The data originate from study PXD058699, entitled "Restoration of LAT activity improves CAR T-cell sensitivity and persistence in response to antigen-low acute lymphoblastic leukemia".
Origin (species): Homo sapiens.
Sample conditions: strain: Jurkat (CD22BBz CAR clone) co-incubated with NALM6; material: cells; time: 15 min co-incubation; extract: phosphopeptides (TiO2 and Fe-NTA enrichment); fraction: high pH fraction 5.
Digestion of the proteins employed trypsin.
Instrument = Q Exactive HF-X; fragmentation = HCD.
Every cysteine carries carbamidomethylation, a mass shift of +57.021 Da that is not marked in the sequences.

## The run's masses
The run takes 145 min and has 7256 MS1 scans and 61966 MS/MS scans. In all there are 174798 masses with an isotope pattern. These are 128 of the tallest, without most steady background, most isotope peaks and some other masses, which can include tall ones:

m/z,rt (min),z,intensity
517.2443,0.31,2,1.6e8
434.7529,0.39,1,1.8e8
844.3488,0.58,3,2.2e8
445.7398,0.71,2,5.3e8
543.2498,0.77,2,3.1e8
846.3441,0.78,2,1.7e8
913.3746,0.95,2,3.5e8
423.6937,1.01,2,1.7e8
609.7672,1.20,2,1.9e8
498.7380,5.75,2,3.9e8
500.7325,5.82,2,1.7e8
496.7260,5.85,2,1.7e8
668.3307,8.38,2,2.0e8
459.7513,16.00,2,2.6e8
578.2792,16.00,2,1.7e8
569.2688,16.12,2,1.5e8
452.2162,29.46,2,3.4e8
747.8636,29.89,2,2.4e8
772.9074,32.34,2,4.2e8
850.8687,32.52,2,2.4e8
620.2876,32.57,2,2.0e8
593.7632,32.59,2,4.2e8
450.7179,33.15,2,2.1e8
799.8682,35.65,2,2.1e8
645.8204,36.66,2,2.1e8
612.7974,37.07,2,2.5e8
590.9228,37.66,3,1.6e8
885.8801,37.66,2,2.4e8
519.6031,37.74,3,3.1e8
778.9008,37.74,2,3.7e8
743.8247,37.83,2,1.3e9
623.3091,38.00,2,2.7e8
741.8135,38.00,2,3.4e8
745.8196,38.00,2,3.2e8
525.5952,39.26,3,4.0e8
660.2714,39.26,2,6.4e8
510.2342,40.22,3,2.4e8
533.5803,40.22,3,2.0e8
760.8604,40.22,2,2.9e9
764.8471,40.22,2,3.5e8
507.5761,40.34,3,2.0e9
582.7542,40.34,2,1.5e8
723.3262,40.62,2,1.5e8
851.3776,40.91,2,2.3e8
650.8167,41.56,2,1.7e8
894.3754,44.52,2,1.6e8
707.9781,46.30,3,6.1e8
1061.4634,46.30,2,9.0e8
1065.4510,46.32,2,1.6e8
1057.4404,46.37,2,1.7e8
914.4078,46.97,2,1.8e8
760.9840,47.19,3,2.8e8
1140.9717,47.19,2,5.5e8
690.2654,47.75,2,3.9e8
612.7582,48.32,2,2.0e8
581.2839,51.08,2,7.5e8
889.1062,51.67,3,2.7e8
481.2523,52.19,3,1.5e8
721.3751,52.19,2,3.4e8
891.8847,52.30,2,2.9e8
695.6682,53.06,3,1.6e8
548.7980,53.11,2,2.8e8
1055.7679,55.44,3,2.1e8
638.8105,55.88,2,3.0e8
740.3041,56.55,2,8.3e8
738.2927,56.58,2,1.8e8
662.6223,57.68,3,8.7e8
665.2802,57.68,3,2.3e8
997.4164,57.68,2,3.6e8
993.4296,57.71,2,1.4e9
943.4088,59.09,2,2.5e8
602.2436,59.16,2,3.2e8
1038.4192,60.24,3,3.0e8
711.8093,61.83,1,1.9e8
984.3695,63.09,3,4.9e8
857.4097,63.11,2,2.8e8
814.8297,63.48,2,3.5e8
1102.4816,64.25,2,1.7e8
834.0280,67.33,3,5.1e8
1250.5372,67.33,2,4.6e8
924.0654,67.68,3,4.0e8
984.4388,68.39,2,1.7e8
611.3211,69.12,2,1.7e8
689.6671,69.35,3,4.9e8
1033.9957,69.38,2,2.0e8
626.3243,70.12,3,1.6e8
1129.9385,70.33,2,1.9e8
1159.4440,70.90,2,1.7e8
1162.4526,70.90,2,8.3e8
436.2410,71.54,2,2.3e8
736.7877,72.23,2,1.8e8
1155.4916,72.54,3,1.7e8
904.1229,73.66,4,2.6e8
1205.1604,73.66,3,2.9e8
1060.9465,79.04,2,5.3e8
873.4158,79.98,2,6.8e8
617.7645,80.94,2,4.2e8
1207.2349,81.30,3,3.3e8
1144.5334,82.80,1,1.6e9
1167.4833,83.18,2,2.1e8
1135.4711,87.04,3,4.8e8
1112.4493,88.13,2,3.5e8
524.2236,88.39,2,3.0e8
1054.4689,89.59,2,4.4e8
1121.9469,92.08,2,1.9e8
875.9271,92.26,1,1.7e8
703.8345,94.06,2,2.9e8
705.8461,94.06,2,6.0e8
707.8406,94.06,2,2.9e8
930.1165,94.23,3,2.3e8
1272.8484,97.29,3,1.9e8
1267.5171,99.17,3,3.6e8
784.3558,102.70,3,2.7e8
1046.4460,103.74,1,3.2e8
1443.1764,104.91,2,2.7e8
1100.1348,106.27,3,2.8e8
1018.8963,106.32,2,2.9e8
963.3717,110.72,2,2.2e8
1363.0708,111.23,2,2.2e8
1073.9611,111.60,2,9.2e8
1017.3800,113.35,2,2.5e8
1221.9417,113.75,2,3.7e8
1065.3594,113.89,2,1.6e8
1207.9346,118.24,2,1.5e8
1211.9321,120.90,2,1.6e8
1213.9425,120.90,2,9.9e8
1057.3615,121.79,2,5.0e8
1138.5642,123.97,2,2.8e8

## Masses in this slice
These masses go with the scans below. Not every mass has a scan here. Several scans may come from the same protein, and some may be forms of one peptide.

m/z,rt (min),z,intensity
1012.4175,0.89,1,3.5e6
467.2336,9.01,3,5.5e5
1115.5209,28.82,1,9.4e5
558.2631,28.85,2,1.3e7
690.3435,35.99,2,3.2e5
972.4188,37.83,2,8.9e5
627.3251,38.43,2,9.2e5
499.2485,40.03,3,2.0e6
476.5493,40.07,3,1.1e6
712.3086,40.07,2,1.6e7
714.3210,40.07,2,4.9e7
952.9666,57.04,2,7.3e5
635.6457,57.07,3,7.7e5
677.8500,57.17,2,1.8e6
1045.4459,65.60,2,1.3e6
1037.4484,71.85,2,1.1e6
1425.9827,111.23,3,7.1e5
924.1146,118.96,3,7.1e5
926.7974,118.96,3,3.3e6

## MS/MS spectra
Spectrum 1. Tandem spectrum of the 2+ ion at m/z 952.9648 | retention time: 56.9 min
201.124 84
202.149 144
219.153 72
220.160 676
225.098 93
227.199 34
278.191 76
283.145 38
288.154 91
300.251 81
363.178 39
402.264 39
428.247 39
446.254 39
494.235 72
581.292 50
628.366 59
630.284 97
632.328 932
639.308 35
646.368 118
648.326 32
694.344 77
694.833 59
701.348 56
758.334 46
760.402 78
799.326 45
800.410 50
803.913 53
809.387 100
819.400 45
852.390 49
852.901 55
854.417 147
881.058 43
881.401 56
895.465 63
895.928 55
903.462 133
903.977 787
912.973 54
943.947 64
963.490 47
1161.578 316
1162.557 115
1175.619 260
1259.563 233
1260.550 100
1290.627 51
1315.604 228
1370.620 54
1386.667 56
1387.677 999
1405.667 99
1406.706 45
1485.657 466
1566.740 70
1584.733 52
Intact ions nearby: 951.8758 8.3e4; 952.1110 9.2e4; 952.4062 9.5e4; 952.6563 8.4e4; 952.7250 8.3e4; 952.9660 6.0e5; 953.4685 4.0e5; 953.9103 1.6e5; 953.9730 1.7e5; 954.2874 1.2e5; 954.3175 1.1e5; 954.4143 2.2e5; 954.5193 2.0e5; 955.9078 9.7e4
First choice: SLSK(+4.03)PEPTYVS(+79.97)PPCPR(+6.02)
Certainty: 99%
Source protein: Treslin (TICRR, Q7Z2Z1)
Fragment ions: 201.12: b2, 202.15: internal-SK(+4.03)-18, 220.16: internal-SK(+4.03), 278.19: y2, 288.15: b3, 402.26: b4-18, 446.25: internal-SK(+4.03)PE, 581.29: y10-98^2, 628.37: b6-18, 630.28: y10^2, 632.33: y5, 646.37: b6, 694.34: y12-98^2, 701.35: y6-98, 760.40: y13-98^2, 799.33: y6, 800.41: y7-98, 803.91: y14-98^2, 809.39: y13^2, 852.90: y14^2, 903.98: precursor-98^2, 943.95: precursor-18^2, 963.49: y8-98, 1161.58: y10-98, 1175.62: b11-98, 1259.56: y10, 1290.63: y11-98, 1387.68: y12-98, 1485.66: y12

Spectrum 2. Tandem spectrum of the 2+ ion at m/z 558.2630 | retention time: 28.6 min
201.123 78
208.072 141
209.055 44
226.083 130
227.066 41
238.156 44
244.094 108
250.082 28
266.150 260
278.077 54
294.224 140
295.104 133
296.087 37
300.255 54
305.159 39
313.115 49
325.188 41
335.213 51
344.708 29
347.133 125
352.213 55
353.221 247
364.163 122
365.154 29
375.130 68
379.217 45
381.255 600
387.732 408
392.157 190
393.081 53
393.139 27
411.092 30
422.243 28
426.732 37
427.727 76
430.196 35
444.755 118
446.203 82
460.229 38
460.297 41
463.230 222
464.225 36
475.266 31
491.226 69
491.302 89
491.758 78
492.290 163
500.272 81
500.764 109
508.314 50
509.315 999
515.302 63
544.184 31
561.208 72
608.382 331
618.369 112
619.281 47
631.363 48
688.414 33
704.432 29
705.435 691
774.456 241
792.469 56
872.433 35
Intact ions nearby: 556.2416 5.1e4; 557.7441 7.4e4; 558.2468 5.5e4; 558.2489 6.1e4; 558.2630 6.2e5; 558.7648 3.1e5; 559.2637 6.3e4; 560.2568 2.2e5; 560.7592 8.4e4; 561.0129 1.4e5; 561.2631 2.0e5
First choice: ENS(+79.97)PVQSIR(+6.02)
Certainty: 99%
Source protein: Treslin (TICRR, Q7Z2Z1)
Fragment ions: 201.12: internal-SI, 226.08: b2-18, 227.07: b2-17, 244.09: b2, 294.22: y2, 313.12: b3-98, 325.19: internal-PVQ, 344.71: y6-17^2, 353.22: y6^2, 381.26: y3, 387.73: y7-98^2, 393.08: b3-18, 411.09: b3, 444.76: y8-98^2, 491.30: y4-18, 492.29: y4-17, 509.32: y4, 608.38: y5, 688.41: y6-17, 705.44: y6, 774.46: y7-98, 872.43: y7

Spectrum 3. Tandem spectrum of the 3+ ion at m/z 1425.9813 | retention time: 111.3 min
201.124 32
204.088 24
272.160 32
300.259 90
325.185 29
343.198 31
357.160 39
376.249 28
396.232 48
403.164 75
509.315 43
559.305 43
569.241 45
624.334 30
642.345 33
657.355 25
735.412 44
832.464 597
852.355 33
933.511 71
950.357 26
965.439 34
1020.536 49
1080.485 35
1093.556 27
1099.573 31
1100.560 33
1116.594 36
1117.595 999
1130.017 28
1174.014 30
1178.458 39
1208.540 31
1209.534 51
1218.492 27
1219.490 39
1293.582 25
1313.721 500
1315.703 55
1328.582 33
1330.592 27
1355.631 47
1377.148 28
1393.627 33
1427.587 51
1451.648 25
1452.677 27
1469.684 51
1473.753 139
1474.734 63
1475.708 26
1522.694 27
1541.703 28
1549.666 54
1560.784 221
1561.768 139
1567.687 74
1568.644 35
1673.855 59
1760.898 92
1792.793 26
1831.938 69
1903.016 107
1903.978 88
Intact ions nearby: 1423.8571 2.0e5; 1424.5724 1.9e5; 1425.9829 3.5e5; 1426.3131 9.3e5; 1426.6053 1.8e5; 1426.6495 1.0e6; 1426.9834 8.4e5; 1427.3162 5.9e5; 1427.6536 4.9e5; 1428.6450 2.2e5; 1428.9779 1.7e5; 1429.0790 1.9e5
First choice: IECPS(+79.97)PGELDQK(+4.03)EPQMS(+79.97)PSVAASLSCPVPSTPPELSQR(+6.02)
Certainty: 90%
Also possible: IECPS(+79.97)PGELDQK(+4.03)EPQMSPS(+79.97)VAASLSCPVPSTPPELSQR(+6.02), 5%
Source protein: Treslin (TICRR, Q7Z2Z1)
Fragment ions for the leading candidate: 201.12: internal-SL, 272.16: internal-ASL, 343.20: internal-AASL, 357.16: internal-PQM, 396.23: y3, 403.16: b3, 509.32: y4, 559.31: y10^2, 569.24: b5-98, 657.36: y12^2, 735.41: y6, 832.46: y7, 852.36: b8-98, 933.51: y8, 965.44: b9-98, 1020.54: y9, 1093.56: y21^2, 1099.57: y10-18, 1100.56: y10-17, 1117.60: y10, 1174.01: b21-98^2, 1178.46: b10, 1208.54: b11-98, 1209.53: b22-98^2, 1313.72: y12, 1469.68: b13-98, 1473.75: y13, 1549.67: b13-18, 1560.78: y14, 1567.69: b13, 1673.86: y15, 1760.90: y16, 1792.79: b15, 1831.94: y17

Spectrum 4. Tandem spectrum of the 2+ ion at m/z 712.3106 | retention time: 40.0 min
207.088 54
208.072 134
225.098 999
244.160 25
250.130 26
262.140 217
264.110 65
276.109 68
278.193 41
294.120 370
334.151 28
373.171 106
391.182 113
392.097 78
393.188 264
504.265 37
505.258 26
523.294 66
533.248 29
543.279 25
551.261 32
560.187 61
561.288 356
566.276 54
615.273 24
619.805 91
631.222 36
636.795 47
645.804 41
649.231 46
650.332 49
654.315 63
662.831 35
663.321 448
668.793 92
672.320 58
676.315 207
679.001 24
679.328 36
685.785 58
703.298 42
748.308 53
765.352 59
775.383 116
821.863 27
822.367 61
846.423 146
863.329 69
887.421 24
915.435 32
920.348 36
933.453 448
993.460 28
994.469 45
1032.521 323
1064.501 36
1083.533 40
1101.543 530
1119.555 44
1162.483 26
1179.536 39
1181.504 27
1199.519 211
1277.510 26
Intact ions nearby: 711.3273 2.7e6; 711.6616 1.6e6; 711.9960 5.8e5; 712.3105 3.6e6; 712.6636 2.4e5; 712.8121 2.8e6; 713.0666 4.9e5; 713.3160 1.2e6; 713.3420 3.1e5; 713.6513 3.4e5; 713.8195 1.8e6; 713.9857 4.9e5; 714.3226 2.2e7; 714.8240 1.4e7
First choice: SHS(+79.97)VSAVDGLEDK
Certainty: 99%
Source protein: Treslin (TICRR, Q7Z2Z1)
Fragment ions: 207.09: b2-18, 225.10: b2, 262.14: y2, 294.12: b3-98, 373.17: y3-18, 391.18: y3, 392.10: b3, 393.19: b4-98, 504.27: y4, 543.28: y5-18, 551.26: b6-98, 560.19: b5-18, 561.29: y5, 619.81: y12-98^2, 631.22: b6-18, 649.23: b6, 650.33: b7-98, 663.32: precursor-98^2, 668.79: y12^2, 676.32: y6, 703.30: precursor-18^2, 748.31: b7, 765.35: b8-98, 775.38: y7, 822.37: b9-98, 846.42: y8, 863.33: b8, 915.44: y9-18, 920.35: b9, 933.45: y9, 1032.52: y10, 1064.50: b11-98, 1101.54: y11-98, 1162.48: b11, 1179.54: b12-98, 1181.50: y11-18, 1199.52: y11, 1277.51: b12

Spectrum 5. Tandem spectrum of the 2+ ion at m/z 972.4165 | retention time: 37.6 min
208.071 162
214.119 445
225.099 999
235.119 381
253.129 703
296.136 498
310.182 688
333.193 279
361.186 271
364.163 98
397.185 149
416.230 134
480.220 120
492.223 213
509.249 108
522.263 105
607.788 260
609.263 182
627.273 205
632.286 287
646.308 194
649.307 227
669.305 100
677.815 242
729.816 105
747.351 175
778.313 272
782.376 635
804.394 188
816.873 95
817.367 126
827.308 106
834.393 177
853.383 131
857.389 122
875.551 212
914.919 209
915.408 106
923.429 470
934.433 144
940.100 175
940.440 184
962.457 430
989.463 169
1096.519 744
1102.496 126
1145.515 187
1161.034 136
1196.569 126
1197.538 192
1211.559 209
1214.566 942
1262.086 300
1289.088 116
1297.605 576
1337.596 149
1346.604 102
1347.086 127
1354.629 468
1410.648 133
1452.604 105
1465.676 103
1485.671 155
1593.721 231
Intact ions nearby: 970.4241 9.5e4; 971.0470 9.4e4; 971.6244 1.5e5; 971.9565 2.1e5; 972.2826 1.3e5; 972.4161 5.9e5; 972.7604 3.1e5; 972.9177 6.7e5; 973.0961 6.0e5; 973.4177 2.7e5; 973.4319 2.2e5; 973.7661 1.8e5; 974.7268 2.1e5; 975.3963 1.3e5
First choice: AAAFMGT(+79.97)PQNQTHQQPH
Certainty: 99%
Source protein: Treslin (TICRR, Q7Z2Z1)
Fragment ions: 214.12: b3, 235.12: y2-18, 253.13: y2, 333.19: a4, 361.19: b4, 364.16: y3-17, 492.22: b5, 509.25: y4, 607.79: y10^2, 632.29: b7-98, 646.31: y5, 649.31: y11-98^2, 669.31: b13-98^2, 677.82: y12-98^2, 747.35: y6, 816.87: y14-98^2, 827.31: b8, 857.39: b9-98, 923.43: precursor-98^2, 989.46: y8, 1196.57: y10-18, 1197.54: y10-17, 1214.57: y10, 1297.61: y11-98, 1337.60: b13-98, 1354.63: y12-98, 1452.60: y12, 1465.68: b14-98, 1485.67: y13-98, 1593.72: b15-98

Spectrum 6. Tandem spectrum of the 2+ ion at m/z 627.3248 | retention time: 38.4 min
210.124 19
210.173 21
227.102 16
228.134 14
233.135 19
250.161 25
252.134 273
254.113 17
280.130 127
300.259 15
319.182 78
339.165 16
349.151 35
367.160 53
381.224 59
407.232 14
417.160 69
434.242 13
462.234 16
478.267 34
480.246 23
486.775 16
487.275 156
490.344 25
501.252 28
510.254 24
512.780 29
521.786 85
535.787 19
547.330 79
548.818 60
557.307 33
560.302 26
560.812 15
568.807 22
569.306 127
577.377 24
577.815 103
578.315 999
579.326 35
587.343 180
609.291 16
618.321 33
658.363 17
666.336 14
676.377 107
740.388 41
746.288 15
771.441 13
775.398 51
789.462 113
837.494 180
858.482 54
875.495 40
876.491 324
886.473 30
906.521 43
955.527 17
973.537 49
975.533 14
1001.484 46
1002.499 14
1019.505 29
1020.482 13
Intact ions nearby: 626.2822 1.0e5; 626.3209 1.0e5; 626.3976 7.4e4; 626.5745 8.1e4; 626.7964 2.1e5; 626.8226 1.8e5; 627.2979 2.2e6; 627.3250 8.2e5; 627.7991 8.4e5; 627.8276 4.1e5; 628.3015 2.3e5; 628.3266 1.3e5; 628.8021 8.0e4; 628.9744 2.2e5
First choice: SR(+6.02)S(+79.97)PYSPVLR(+6.02)
Certainty: 70%
Source protein: Cyclin-dependent kinase 13 (CDK13, Q14004), if the peptide is right
Fragment ions: 233.14: b2-17, 250.16: b2, 319.18: b3-98, 417.16: b3, 490.34: y4, 577.38: y5, 618.32: precursor-18^2, 666.34: b6-98, 837.49: y7, 906.52: y8-98, 975.53: b9-98

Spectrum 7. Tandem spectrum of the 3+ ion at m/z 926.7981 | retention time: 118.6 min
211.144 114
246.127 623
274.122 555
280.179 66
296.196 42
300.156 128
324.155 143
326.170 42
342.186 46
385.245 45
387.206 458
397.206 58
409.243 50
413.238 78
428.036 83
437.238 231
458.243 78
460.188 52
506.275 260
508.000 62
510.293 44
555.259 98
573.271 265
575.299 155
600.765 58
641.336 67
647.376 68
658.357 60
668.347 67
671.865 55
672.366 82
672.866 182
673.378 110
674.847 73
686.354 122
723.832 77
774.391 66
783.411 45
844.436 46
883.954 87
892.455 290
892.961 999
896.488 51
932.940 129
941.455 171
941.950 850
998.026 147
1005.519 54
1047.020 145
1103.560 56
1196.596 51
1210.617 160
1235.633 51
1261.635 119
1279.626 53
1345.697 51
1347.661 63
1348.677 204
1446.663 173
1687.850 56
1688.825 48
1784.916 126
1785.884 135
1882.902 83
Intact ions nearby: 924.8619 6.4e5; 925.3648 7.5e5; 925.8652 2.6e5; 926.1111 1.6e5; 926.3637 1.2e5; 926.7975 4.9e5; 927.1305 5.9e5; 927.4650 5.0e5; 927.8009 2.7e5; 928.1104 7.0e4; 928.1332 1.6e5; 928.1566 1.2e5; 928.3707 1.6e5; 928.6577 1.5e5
First choice: CLLADLPLPPELPGGDDLSK(+4.03)S(+79.97)PEEK(+4.03)
Certainty: 95%
Source protein: Cyclin-dependent kinase 13 (CDK13, Q14004)
Fragment ions: 211.14: internal-LP, 246.13: a2, 274.12: b2, 280.18: y2, 300.16: internal-LAD, 324.16: internal-PPE, 326.17: internal-DLP, 387.21: b3, 397.21: internal-ADLP, 413.24: internal-LLAD, 437.24: internal-LPPE, 458.24: b4, 506.28: y4, 555.26: b5-18, 573.27: b5, 575.30: y5-98, 647.38: internal-PLPPEL, 658.36: a6, 668.35: b6-18, 674.85: y13-98^2, 686.35: b6, 723.83: y13^2, 783.41: b7, 844.44: y16-98^2, 892.96: y17-98^2, 896.49: b8, 932.94: y17-18^2, 941.95: y17^2, 998.03: y19-98^2, 1005.52: y8, 1047.02: y19^2, 1103.56: y20^2, 1196.60: y22^2, 1348.68: y13-98, 1446.66: y13, 1687.85: y16-98, 1784.92: y17-98, 1882.90: y17

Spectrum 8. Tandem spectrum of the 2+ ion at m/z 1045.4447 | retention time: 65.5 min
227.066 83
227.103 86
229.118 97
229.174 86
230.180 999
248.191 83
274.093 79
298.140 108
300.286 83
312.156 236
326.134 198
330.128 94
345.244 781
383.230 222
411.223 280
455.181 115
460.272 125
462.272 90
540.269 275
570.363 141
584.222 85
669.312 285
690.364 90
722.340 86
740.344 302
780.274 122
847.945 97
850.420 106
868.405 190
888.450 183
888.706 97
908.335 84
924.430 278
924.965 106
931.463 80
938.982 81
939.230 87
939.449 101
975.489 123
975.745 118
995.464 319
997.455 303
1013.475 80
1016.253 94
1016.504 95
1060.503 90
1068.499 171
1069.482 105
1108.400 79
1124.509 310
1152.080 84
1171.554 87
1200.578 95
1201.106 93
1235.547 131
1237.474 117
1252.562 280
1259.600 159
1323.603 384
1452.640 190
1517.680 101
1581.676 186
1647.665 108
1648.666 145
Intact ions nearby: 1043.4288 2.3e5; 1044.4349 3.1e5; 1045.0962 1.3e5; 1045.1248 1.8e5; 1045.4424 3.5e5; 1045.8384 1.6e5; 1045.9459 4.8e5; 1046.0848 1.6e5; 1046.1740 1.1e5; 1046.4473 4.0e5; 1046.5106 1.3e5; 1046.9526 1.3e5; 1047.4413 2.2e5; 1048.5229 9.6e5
First choice: LS(+79.97)EVEEAQEASM(+15.99)ETDPK(+4.03)P
Certainty: 99%
Source protein: THO complex subunit 7 (THOC7, Q6I9Y2)
Fragment ions: 229.12: internal-EV, 230.18: y2-18, 248.19: y2, 312.16: b3-98, 330.13: internal-EEA, 345.24: y3, 411.22: b4-98, 460.27: y4, 540.27: b5-98, 669.31: b6-98, 690.36: y6, 740.34: b7-98, 868.41: b8-98, 924.43: y8, 931.46: y9-64, 995.46: y9, 997.46: b9-98, 1124.51: y10, 1235.55: y11-17, 1252.56: y11, 1259.60: y12-64, 1323.60: y12, 1452.64: y13, 1581.68: y14, 1647.67: b15-98, 1648.67: b15-98+i

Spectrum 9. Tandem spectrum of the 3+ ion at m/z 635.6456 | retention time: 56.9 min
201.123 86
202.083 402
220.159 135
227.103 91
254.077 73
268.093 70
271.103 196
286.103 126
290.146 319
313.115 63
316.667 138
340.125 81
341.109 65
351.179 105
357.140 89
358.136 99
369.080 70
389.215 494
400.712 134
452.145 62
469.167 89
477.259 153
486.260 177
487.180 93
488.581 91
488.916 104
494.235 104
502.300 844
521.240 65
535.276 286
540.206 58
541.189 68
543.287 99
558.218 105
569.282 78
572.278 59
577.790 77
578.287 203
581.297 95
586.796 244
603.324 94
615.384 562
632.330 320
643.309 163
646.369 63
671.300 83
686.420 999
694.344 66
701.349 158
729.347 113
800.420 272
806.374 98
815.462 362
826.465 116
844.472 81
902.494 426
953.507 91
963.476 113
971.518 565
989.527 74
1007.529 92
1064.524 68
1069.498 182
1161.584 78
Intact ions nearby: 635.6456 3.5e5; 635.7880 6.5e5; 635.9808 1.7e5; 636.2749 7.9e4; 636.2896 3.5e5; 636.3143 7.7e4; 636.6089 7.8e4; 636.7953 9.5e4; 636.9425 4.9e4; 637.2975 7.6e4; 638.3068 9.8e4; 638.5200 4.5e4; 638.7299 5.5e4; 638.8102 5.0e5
Same neutral mass as scan 1, at another charge and at about the same time. Recurring here: scan 1's b2, b6 and y5.
First choice: SLSK(+4.03)PEPTYVS(+79.97)PPCPR(+6.02)
Certainty: 99%
Source protein: Treslin (TICRR, Q7Z2Z1)
Fragment ions: 201.12: b2, 316.67: y5^2, 351.18: y6-98^2, 400.71: y7-98^2, 535.28: y4, 581.30: y10-98^2, 632.33: y5, 646.37: b6, 694.34: y12-98^2, 701.35: y6-98, 800.42: y7-98, 826.47: b8-18, 844.47: b8, 963.48: y8-98, 989.53: b9-18, 1007.53: b9, 1064.52: y9-98, 1161.58: y10-98

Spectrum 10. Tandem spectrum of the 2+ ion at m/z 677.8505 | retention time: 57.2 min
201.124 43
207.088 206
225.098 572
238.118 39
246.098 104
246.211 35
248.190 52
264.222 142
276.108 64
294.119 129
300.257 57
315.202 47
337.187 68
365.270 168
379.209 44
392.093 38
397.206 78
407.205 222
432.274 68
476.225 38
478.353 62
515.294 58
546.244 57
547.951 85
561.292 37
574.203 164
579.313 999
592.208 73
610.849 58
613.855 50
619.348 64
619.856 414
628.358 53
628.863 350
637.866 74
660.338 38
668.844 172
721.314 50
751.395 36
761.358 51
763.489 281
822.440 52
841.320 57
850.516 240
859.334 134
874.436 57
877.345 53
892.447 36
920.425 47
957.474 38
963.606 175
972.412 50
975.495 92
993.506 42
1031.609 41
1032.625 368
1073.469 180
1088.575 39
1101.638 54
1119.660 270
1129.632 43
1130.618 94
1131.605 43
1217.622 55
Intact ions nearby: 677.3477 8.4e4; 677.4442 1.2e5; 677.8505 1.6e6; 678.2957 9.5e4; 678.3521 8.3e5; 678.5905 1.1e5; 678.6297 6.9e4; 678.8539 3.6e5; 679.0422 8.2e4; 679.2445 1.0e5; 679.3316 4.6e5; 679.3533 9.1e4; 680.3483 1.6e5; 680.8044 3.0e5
First choice: HSS(+79.97)ISPSTLTLK(+4.03)
Certainty: 99%
Source protein: Cyclin-dependent kinase 13 (CDK13, Q14004)
Fragment ions: 201.12: internal-IS, 207.09: b2-18, 225.10: b2, 246.21: y2-18, 264.22: y2, 294.12: b3-98, 365.27: y3, 392.09: b3, 407.21: b4-98, 478.35: y4, 546.24: b10^2, 574.20: b5-18, 592.21: b5, 628.86: precursor-98^2, 668.84: precursor-18^2, 763.49: y7, 850.52: y8, 859.33: b8-18, 877.35: b8, 892.45: b9-98, 963.61: y9, 972.41: b9-18, 993.51: b10-98, 1032.63: y10-98, 1073.47: b10-18, 1119.66: y11-98, 1130.62: y10, 1217.62: y11

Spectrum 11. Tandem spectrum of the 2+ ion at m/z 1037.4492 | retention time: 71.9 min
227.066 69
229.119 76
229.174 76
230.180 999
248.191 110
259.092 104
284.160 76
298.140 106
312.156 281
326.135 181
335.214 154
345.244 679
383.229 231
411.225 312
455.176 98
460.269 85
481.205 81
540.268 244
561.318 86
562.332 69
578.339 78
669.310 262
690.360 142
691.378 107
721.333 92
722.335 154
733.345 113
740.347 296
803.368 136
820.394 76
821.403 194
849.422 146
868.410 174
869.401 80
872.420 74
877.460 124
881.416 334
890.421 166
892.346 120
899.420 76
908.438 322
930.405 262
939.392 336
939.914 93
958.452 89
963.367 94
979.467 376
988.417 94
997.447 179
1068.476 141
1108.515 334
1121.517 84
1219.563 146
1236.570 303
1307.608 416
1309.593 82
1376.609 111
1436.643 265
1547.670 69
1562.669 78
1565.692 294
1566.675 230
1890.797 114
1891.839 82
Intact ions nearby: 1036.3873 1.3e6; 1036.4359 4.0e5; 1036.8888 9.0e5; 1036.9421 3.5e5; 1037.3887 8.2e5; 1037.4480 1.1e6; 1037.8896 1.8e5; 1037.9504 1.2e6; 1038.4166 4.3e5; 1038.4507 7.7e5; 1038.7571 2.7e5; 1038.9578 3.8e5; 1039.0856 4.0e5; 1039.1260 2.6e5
Relative to scan 8, the neutral mass is about 15.99 Da lighter. The peaks in common include that scan's y2, y3, y4 and y6. Shifted by that mass: that scan's y8 to 908.44, y9 to 979.47, y10 to 1108.52, y11 to 1236.57, y12 to 1307.61.
First choice: LS(+79.97)EVEEAQEASMETDPK(+4.03)P
Certainty: 99%
Source protein: THO complex subunit 7 (THOC7, Q6I9Y2)
Fragment ions: 229.12: internal-EV, 230.18: y2-18, 248.19: y2, 259.09: internal-EE, 312.16: b3-98, 345.24: y3, 411.23: b4-98, 460.27: y4, 540.27: b5-98, 561.32: y5, 669.31: b6-98, 690.36: y6, 740.35: b7-98, 821.40: y7, 868.41: b8-98, 890.42: y8-18, 908.44: y8, 979.47: y9, 997.45: b9-98, 1068.48: b10-98, 1108.52: y10, 1236.57: y11, 1307.61: y12, 1436.64: y13, 1547.67: y14-18, 1565.69: y14

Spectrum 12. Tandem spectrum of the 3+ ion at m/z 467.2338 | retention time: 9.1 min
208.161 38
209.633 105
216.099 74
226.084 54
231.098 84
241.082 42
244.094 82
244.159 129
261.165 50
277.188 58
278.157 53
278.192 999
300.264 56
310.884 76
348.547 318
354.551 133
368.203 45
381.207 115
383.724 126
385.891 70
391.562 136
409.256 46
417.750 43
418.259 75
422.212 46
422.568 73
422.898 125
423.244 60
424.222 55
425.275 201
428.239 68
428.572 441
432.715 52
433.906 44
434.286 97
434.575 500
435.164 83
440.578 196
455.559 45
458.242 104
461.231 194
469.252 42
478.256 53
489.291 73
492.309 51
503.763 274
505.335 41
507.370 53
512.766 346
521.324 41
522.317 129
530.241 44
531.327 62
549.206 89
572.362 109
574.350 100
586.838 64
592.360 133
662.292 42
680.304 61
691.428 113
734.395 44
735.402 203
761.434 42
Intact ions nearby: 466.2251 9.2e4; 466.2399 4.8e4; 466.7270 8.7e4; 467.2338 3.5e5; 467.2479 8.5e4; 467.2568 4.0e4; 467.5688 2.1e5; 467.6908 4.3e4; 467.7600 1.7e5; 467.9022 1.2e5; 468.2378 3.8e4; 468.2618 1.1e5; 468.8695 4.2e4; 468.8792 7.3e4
First choice: no reliable match

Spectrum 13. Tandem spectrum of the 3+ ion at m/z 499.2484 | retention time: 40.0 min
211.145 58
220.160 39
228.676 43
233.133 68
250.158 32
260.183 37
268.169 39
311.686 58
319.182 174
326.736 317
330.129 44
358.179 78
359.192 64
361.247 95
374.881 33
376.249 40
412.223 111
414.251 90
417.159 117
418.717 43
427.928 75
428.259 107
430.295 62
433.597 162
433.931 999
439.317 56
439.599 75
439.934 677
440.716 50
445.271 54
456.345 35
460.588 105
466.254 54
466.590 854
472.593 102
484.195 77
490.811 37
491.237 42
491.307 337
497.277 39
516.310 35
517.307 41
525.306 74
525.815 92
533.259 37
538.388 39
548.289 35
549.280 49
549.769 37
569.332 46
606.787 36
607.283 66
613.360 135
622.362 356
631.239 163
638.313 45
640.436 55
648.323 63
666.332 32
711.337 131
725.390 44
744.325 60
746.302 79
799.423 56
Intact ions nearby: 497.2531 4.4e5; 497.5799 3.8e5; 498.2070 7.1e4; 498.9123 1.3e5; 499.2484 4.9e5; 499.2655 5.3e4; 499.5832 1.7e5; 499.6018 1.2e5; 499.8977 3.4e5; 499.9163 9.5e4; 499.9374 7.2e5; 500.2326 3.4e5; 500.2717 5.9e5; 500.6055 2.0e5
First choice: no peptide assigned

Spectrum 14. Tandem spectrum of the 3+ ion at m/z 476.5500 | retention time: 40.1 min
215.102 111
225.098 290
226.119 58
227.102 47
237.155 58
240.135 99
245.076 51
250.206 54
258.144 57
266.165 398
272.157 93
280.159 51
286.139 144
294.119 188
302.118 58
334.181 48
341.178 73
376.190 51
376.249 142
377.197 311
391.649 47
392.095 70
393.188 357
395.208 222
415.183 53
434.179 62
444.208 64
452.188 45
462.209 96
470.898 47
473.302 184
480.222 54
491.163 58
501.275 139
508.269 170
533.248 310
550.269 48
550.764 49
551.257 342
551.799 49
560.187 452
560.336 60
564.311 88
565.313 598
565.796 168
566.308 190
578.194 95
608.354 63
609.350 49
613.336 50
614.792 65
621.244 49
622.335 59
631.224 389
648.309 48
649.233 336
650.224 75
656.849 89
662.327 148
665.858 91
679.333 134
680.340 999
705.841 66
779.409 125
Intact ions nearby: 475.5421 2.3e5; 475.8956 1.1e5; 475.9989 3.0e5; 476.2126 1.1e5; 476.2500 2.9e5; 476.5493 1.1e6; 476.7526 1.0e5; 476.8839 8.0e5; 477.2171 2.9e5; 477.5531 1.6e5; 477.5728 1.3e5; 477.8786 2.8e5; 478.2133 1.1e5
Against scan 4, the neutral mass is about 4.02 Da heavier. Recurring here: that scan's b2, b3 and b6. Shifted by that mass: that scan's y2 to 266.17, y3 to 395.21, y5 to 565.31, y6 to 680.34, y7 to 779.41.
First choice: SHS(+79.97)VSAVDGLEDK(+4.03)
Certainty: 95%
Source protein: Treslin (TICRR, Q7Z2Z1)
Fragment ions: 215.10: internal-VD, 225.10: b2, 240.14: internal-VSA-18, 245.08: internal-ED, 258.14: internal-VSA, 266.17: y2, 286.14: internal-AVD, 294.12: b3-98, 377.20: y3-18, 392.10: b3, 393.19: b4-98, 395.21: y3, 415.18: internal-DGLE, 480.22: b5-98, 491.16: b4, 551.26: b6-98, 560.19: b5-18, 565.31: y5, 578.19: b5, 631.22: b6-18, 649.23: b6, 662.33: y6-18, 680.34: y6, 779.41: y7

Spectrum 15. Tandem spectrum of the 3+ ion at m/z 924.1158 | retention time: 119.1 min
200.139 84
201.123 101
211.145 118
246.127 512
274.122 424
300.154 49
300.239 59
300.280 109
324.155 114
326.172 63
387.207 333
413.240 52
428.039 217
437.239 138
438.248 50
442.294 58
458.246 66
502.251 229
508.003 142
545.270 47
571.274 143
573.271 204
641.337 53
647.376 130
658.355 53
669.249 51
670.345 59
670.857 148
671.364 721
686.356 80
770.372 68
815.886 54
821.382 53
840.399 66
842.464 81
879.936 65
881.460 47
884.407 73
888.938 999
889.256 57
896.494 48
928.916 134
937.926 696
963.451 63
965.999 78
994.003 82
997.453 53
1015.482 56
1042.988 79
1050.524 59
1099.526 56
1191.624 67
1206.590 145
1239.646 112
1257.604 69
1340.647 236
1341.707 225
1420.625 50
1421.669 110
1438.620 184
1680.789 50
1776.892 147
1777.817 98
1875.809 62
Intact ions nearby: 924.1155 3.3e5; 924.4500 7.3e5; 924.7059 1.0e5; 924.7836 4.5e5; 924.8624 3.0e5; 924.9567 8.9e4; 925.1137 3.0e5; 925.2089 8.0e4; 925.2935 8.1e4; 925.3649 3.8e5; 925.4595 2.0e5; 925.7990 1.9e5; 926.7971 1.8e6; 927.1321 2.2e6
Compared with scan 7, this peptide measures about 8.05 Da lighter. Shared peaks include that scan's b2, b3, b4, b5, b6 and b8. Shifted by that mass, divided by the ion's charge: scan 7's y8 to 997.45, y13 to 1438.62, y17^2 to 937.93, y19^2 to 1042.99, y20^2 to 1099.53.
First choice: CLLADLPLPPELPGGDDLSKS(+79.97)PEEK
Certainty: 90%
Source protein: Cyclin-dependent kinase 13 (CDK13, Q14004)
Fragment ions: 201.12: internal-LS, 211.15: internal-LP, 246.13: a2, 274.12: b2, 300.15: internal-LAD, 324.16: internal-PPE, 326.17: internal-DLP, 387.21: b3, 413.24: internal-LLAD, 437.24: internal-LPPE, 458.25: b4, 502.25: y4, 571.27: y5-98, 573.27: b5, 647.38: internal-PLPPEL, 669.25: y5, 686.36: b6, 888.94: y17-98^2, 896.49: b8, 928.92: y17-18^2, 937.93: y17^2, 994.00: y19-98^2, 997.45: y8, 1042.99: y19^2, 1099.53: y20^2, 1340.65: y13-98, 1438.62: y13

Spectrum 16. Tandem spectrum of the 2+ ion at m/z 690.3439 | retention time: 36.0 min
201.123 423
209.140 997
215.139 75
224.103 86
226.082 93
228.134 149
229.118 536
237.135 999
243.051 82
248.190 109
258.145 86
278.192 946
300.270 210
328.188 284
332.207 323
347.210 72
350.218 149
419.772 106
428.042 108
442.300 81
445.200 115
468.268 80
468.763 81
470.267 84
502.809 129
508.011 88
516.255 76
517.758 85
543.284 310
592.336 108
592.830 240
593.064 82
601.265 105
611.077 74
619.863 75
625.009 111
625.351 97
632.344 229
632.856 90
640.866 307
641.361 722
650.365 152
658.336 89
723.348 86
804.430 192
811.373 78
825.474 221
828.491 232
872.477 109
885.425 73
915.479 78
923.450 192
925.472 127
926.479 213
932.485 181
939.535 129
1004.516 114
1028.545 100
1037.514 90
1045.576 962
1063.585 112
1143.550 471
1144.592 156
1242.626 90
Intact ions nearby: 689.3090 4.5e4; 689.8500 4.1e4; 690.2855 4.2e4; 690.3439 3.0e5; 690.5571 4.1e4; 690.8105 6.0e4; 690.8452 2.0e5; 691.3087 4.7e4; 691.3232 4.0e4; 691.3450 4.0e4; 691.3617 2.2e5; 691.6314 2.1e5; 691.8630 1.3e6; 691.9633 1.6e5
First choice: HVLQTAVADS(+79.97)PR(+6.02)
Certainty: 99%
Source protein: Treslin (TICRR, Q7Z2Z1)
Fragment ions: 209.14: a2, 237.14: b2, 278.19: y2, 332.21: b3-18, 347.21: y3-98, 350.22: b3, 632.34: b6-18, 641.36: precursor-98^2, 650.37: b6, 804.43: y8-98, 932.49: y9-98, 1004.52: b10-98, 1045.58: y10-98, 1143.55: y10, 1242.63: y11

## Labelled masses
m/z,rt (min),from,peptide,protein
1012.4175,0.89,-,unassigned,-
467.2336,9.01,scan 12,unassigned,-
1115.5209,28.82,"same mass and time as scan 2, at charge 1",ENS(+79.97)PVQSIR(+6.02),TICRR
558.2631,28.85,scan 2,ENS(+79.97)PVQSIR(+6.02),TICRR
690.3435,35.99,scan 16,HVLQTAVADS(+79.97)PR(+6.02),TICRR
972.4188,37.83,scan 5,AAAFMGT(+79.97)PQNQTHQQPH,TICRR
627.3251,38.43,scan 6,SR(+6.02)S(+79.97)PYSPVLR(+6.02) (uncertain),"CDK13, if the peptide is right"
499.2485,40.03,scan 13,unassigned,-
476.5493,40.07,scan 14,SHS(+79.97)VSAVDGLEDK(+4.03),TICRR
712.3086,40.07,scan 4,SHS(+79.97)VSAVDGLEDK,TICRR
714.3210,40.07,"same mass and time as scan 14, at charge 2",SHS(+79.97)VSAVDGLEDK(+4.03),TICRR
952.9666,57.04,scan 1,SLSK(+4.03)PEPTYVS(+79.97)PPCPR(+6.02),TICRR
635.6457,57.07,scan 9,SLSK(+4.03)PEPTYVS(+79.97)PPCPR(+6.02),TICRR
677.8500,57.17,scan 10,HSS(+79.97)ISPSTLTLK(+4.03),CDK13
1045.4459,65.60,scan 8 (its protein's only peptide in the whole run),LS(+79.97)EVEEAQEASM(+15.99)ETDPK(+4.03)P,THOC7 (rests on one peptide)
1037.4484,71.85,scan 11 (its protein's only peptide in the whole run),LS(+79.97)EVEEAQEASMETDPK(+4.03)P,THOC7 (rests on one peptide)
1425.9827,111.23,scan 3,IECPS(+79.97)PGELDQK(+4.03)EPQMS(+79.97)PSVAASLSCPVPSTPPELSQR(+6.02) (site uncertain),TICRR
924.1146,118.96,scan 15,CLLADLPLPPELPGGDDLSKS(+79.97)PEEK,CDK13
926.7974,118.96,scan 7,CLLADLPLPPELPGGDDLSK(+4.03)S(+79.97)PEEK(+4.03),CDK13

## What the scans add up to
- Scans 1, 2, 3, 4, 5, 9, 14 and 16: 6 peptides of Treslin (TICRR, Q7Z2Z1). These scans cover residues 432-443, 936-948, 1055-1063, 1254-1270, 1330-1367 and 1613-1628 of its 1910 residues.
- Scans 7, 10 and 15: 2 peptides of Cyclin-dependent kinase 13 (CDK13, Q14004). These scans cover residues 435-446 and 644-668 of its 1512 residues. Scan 6 may belong here too.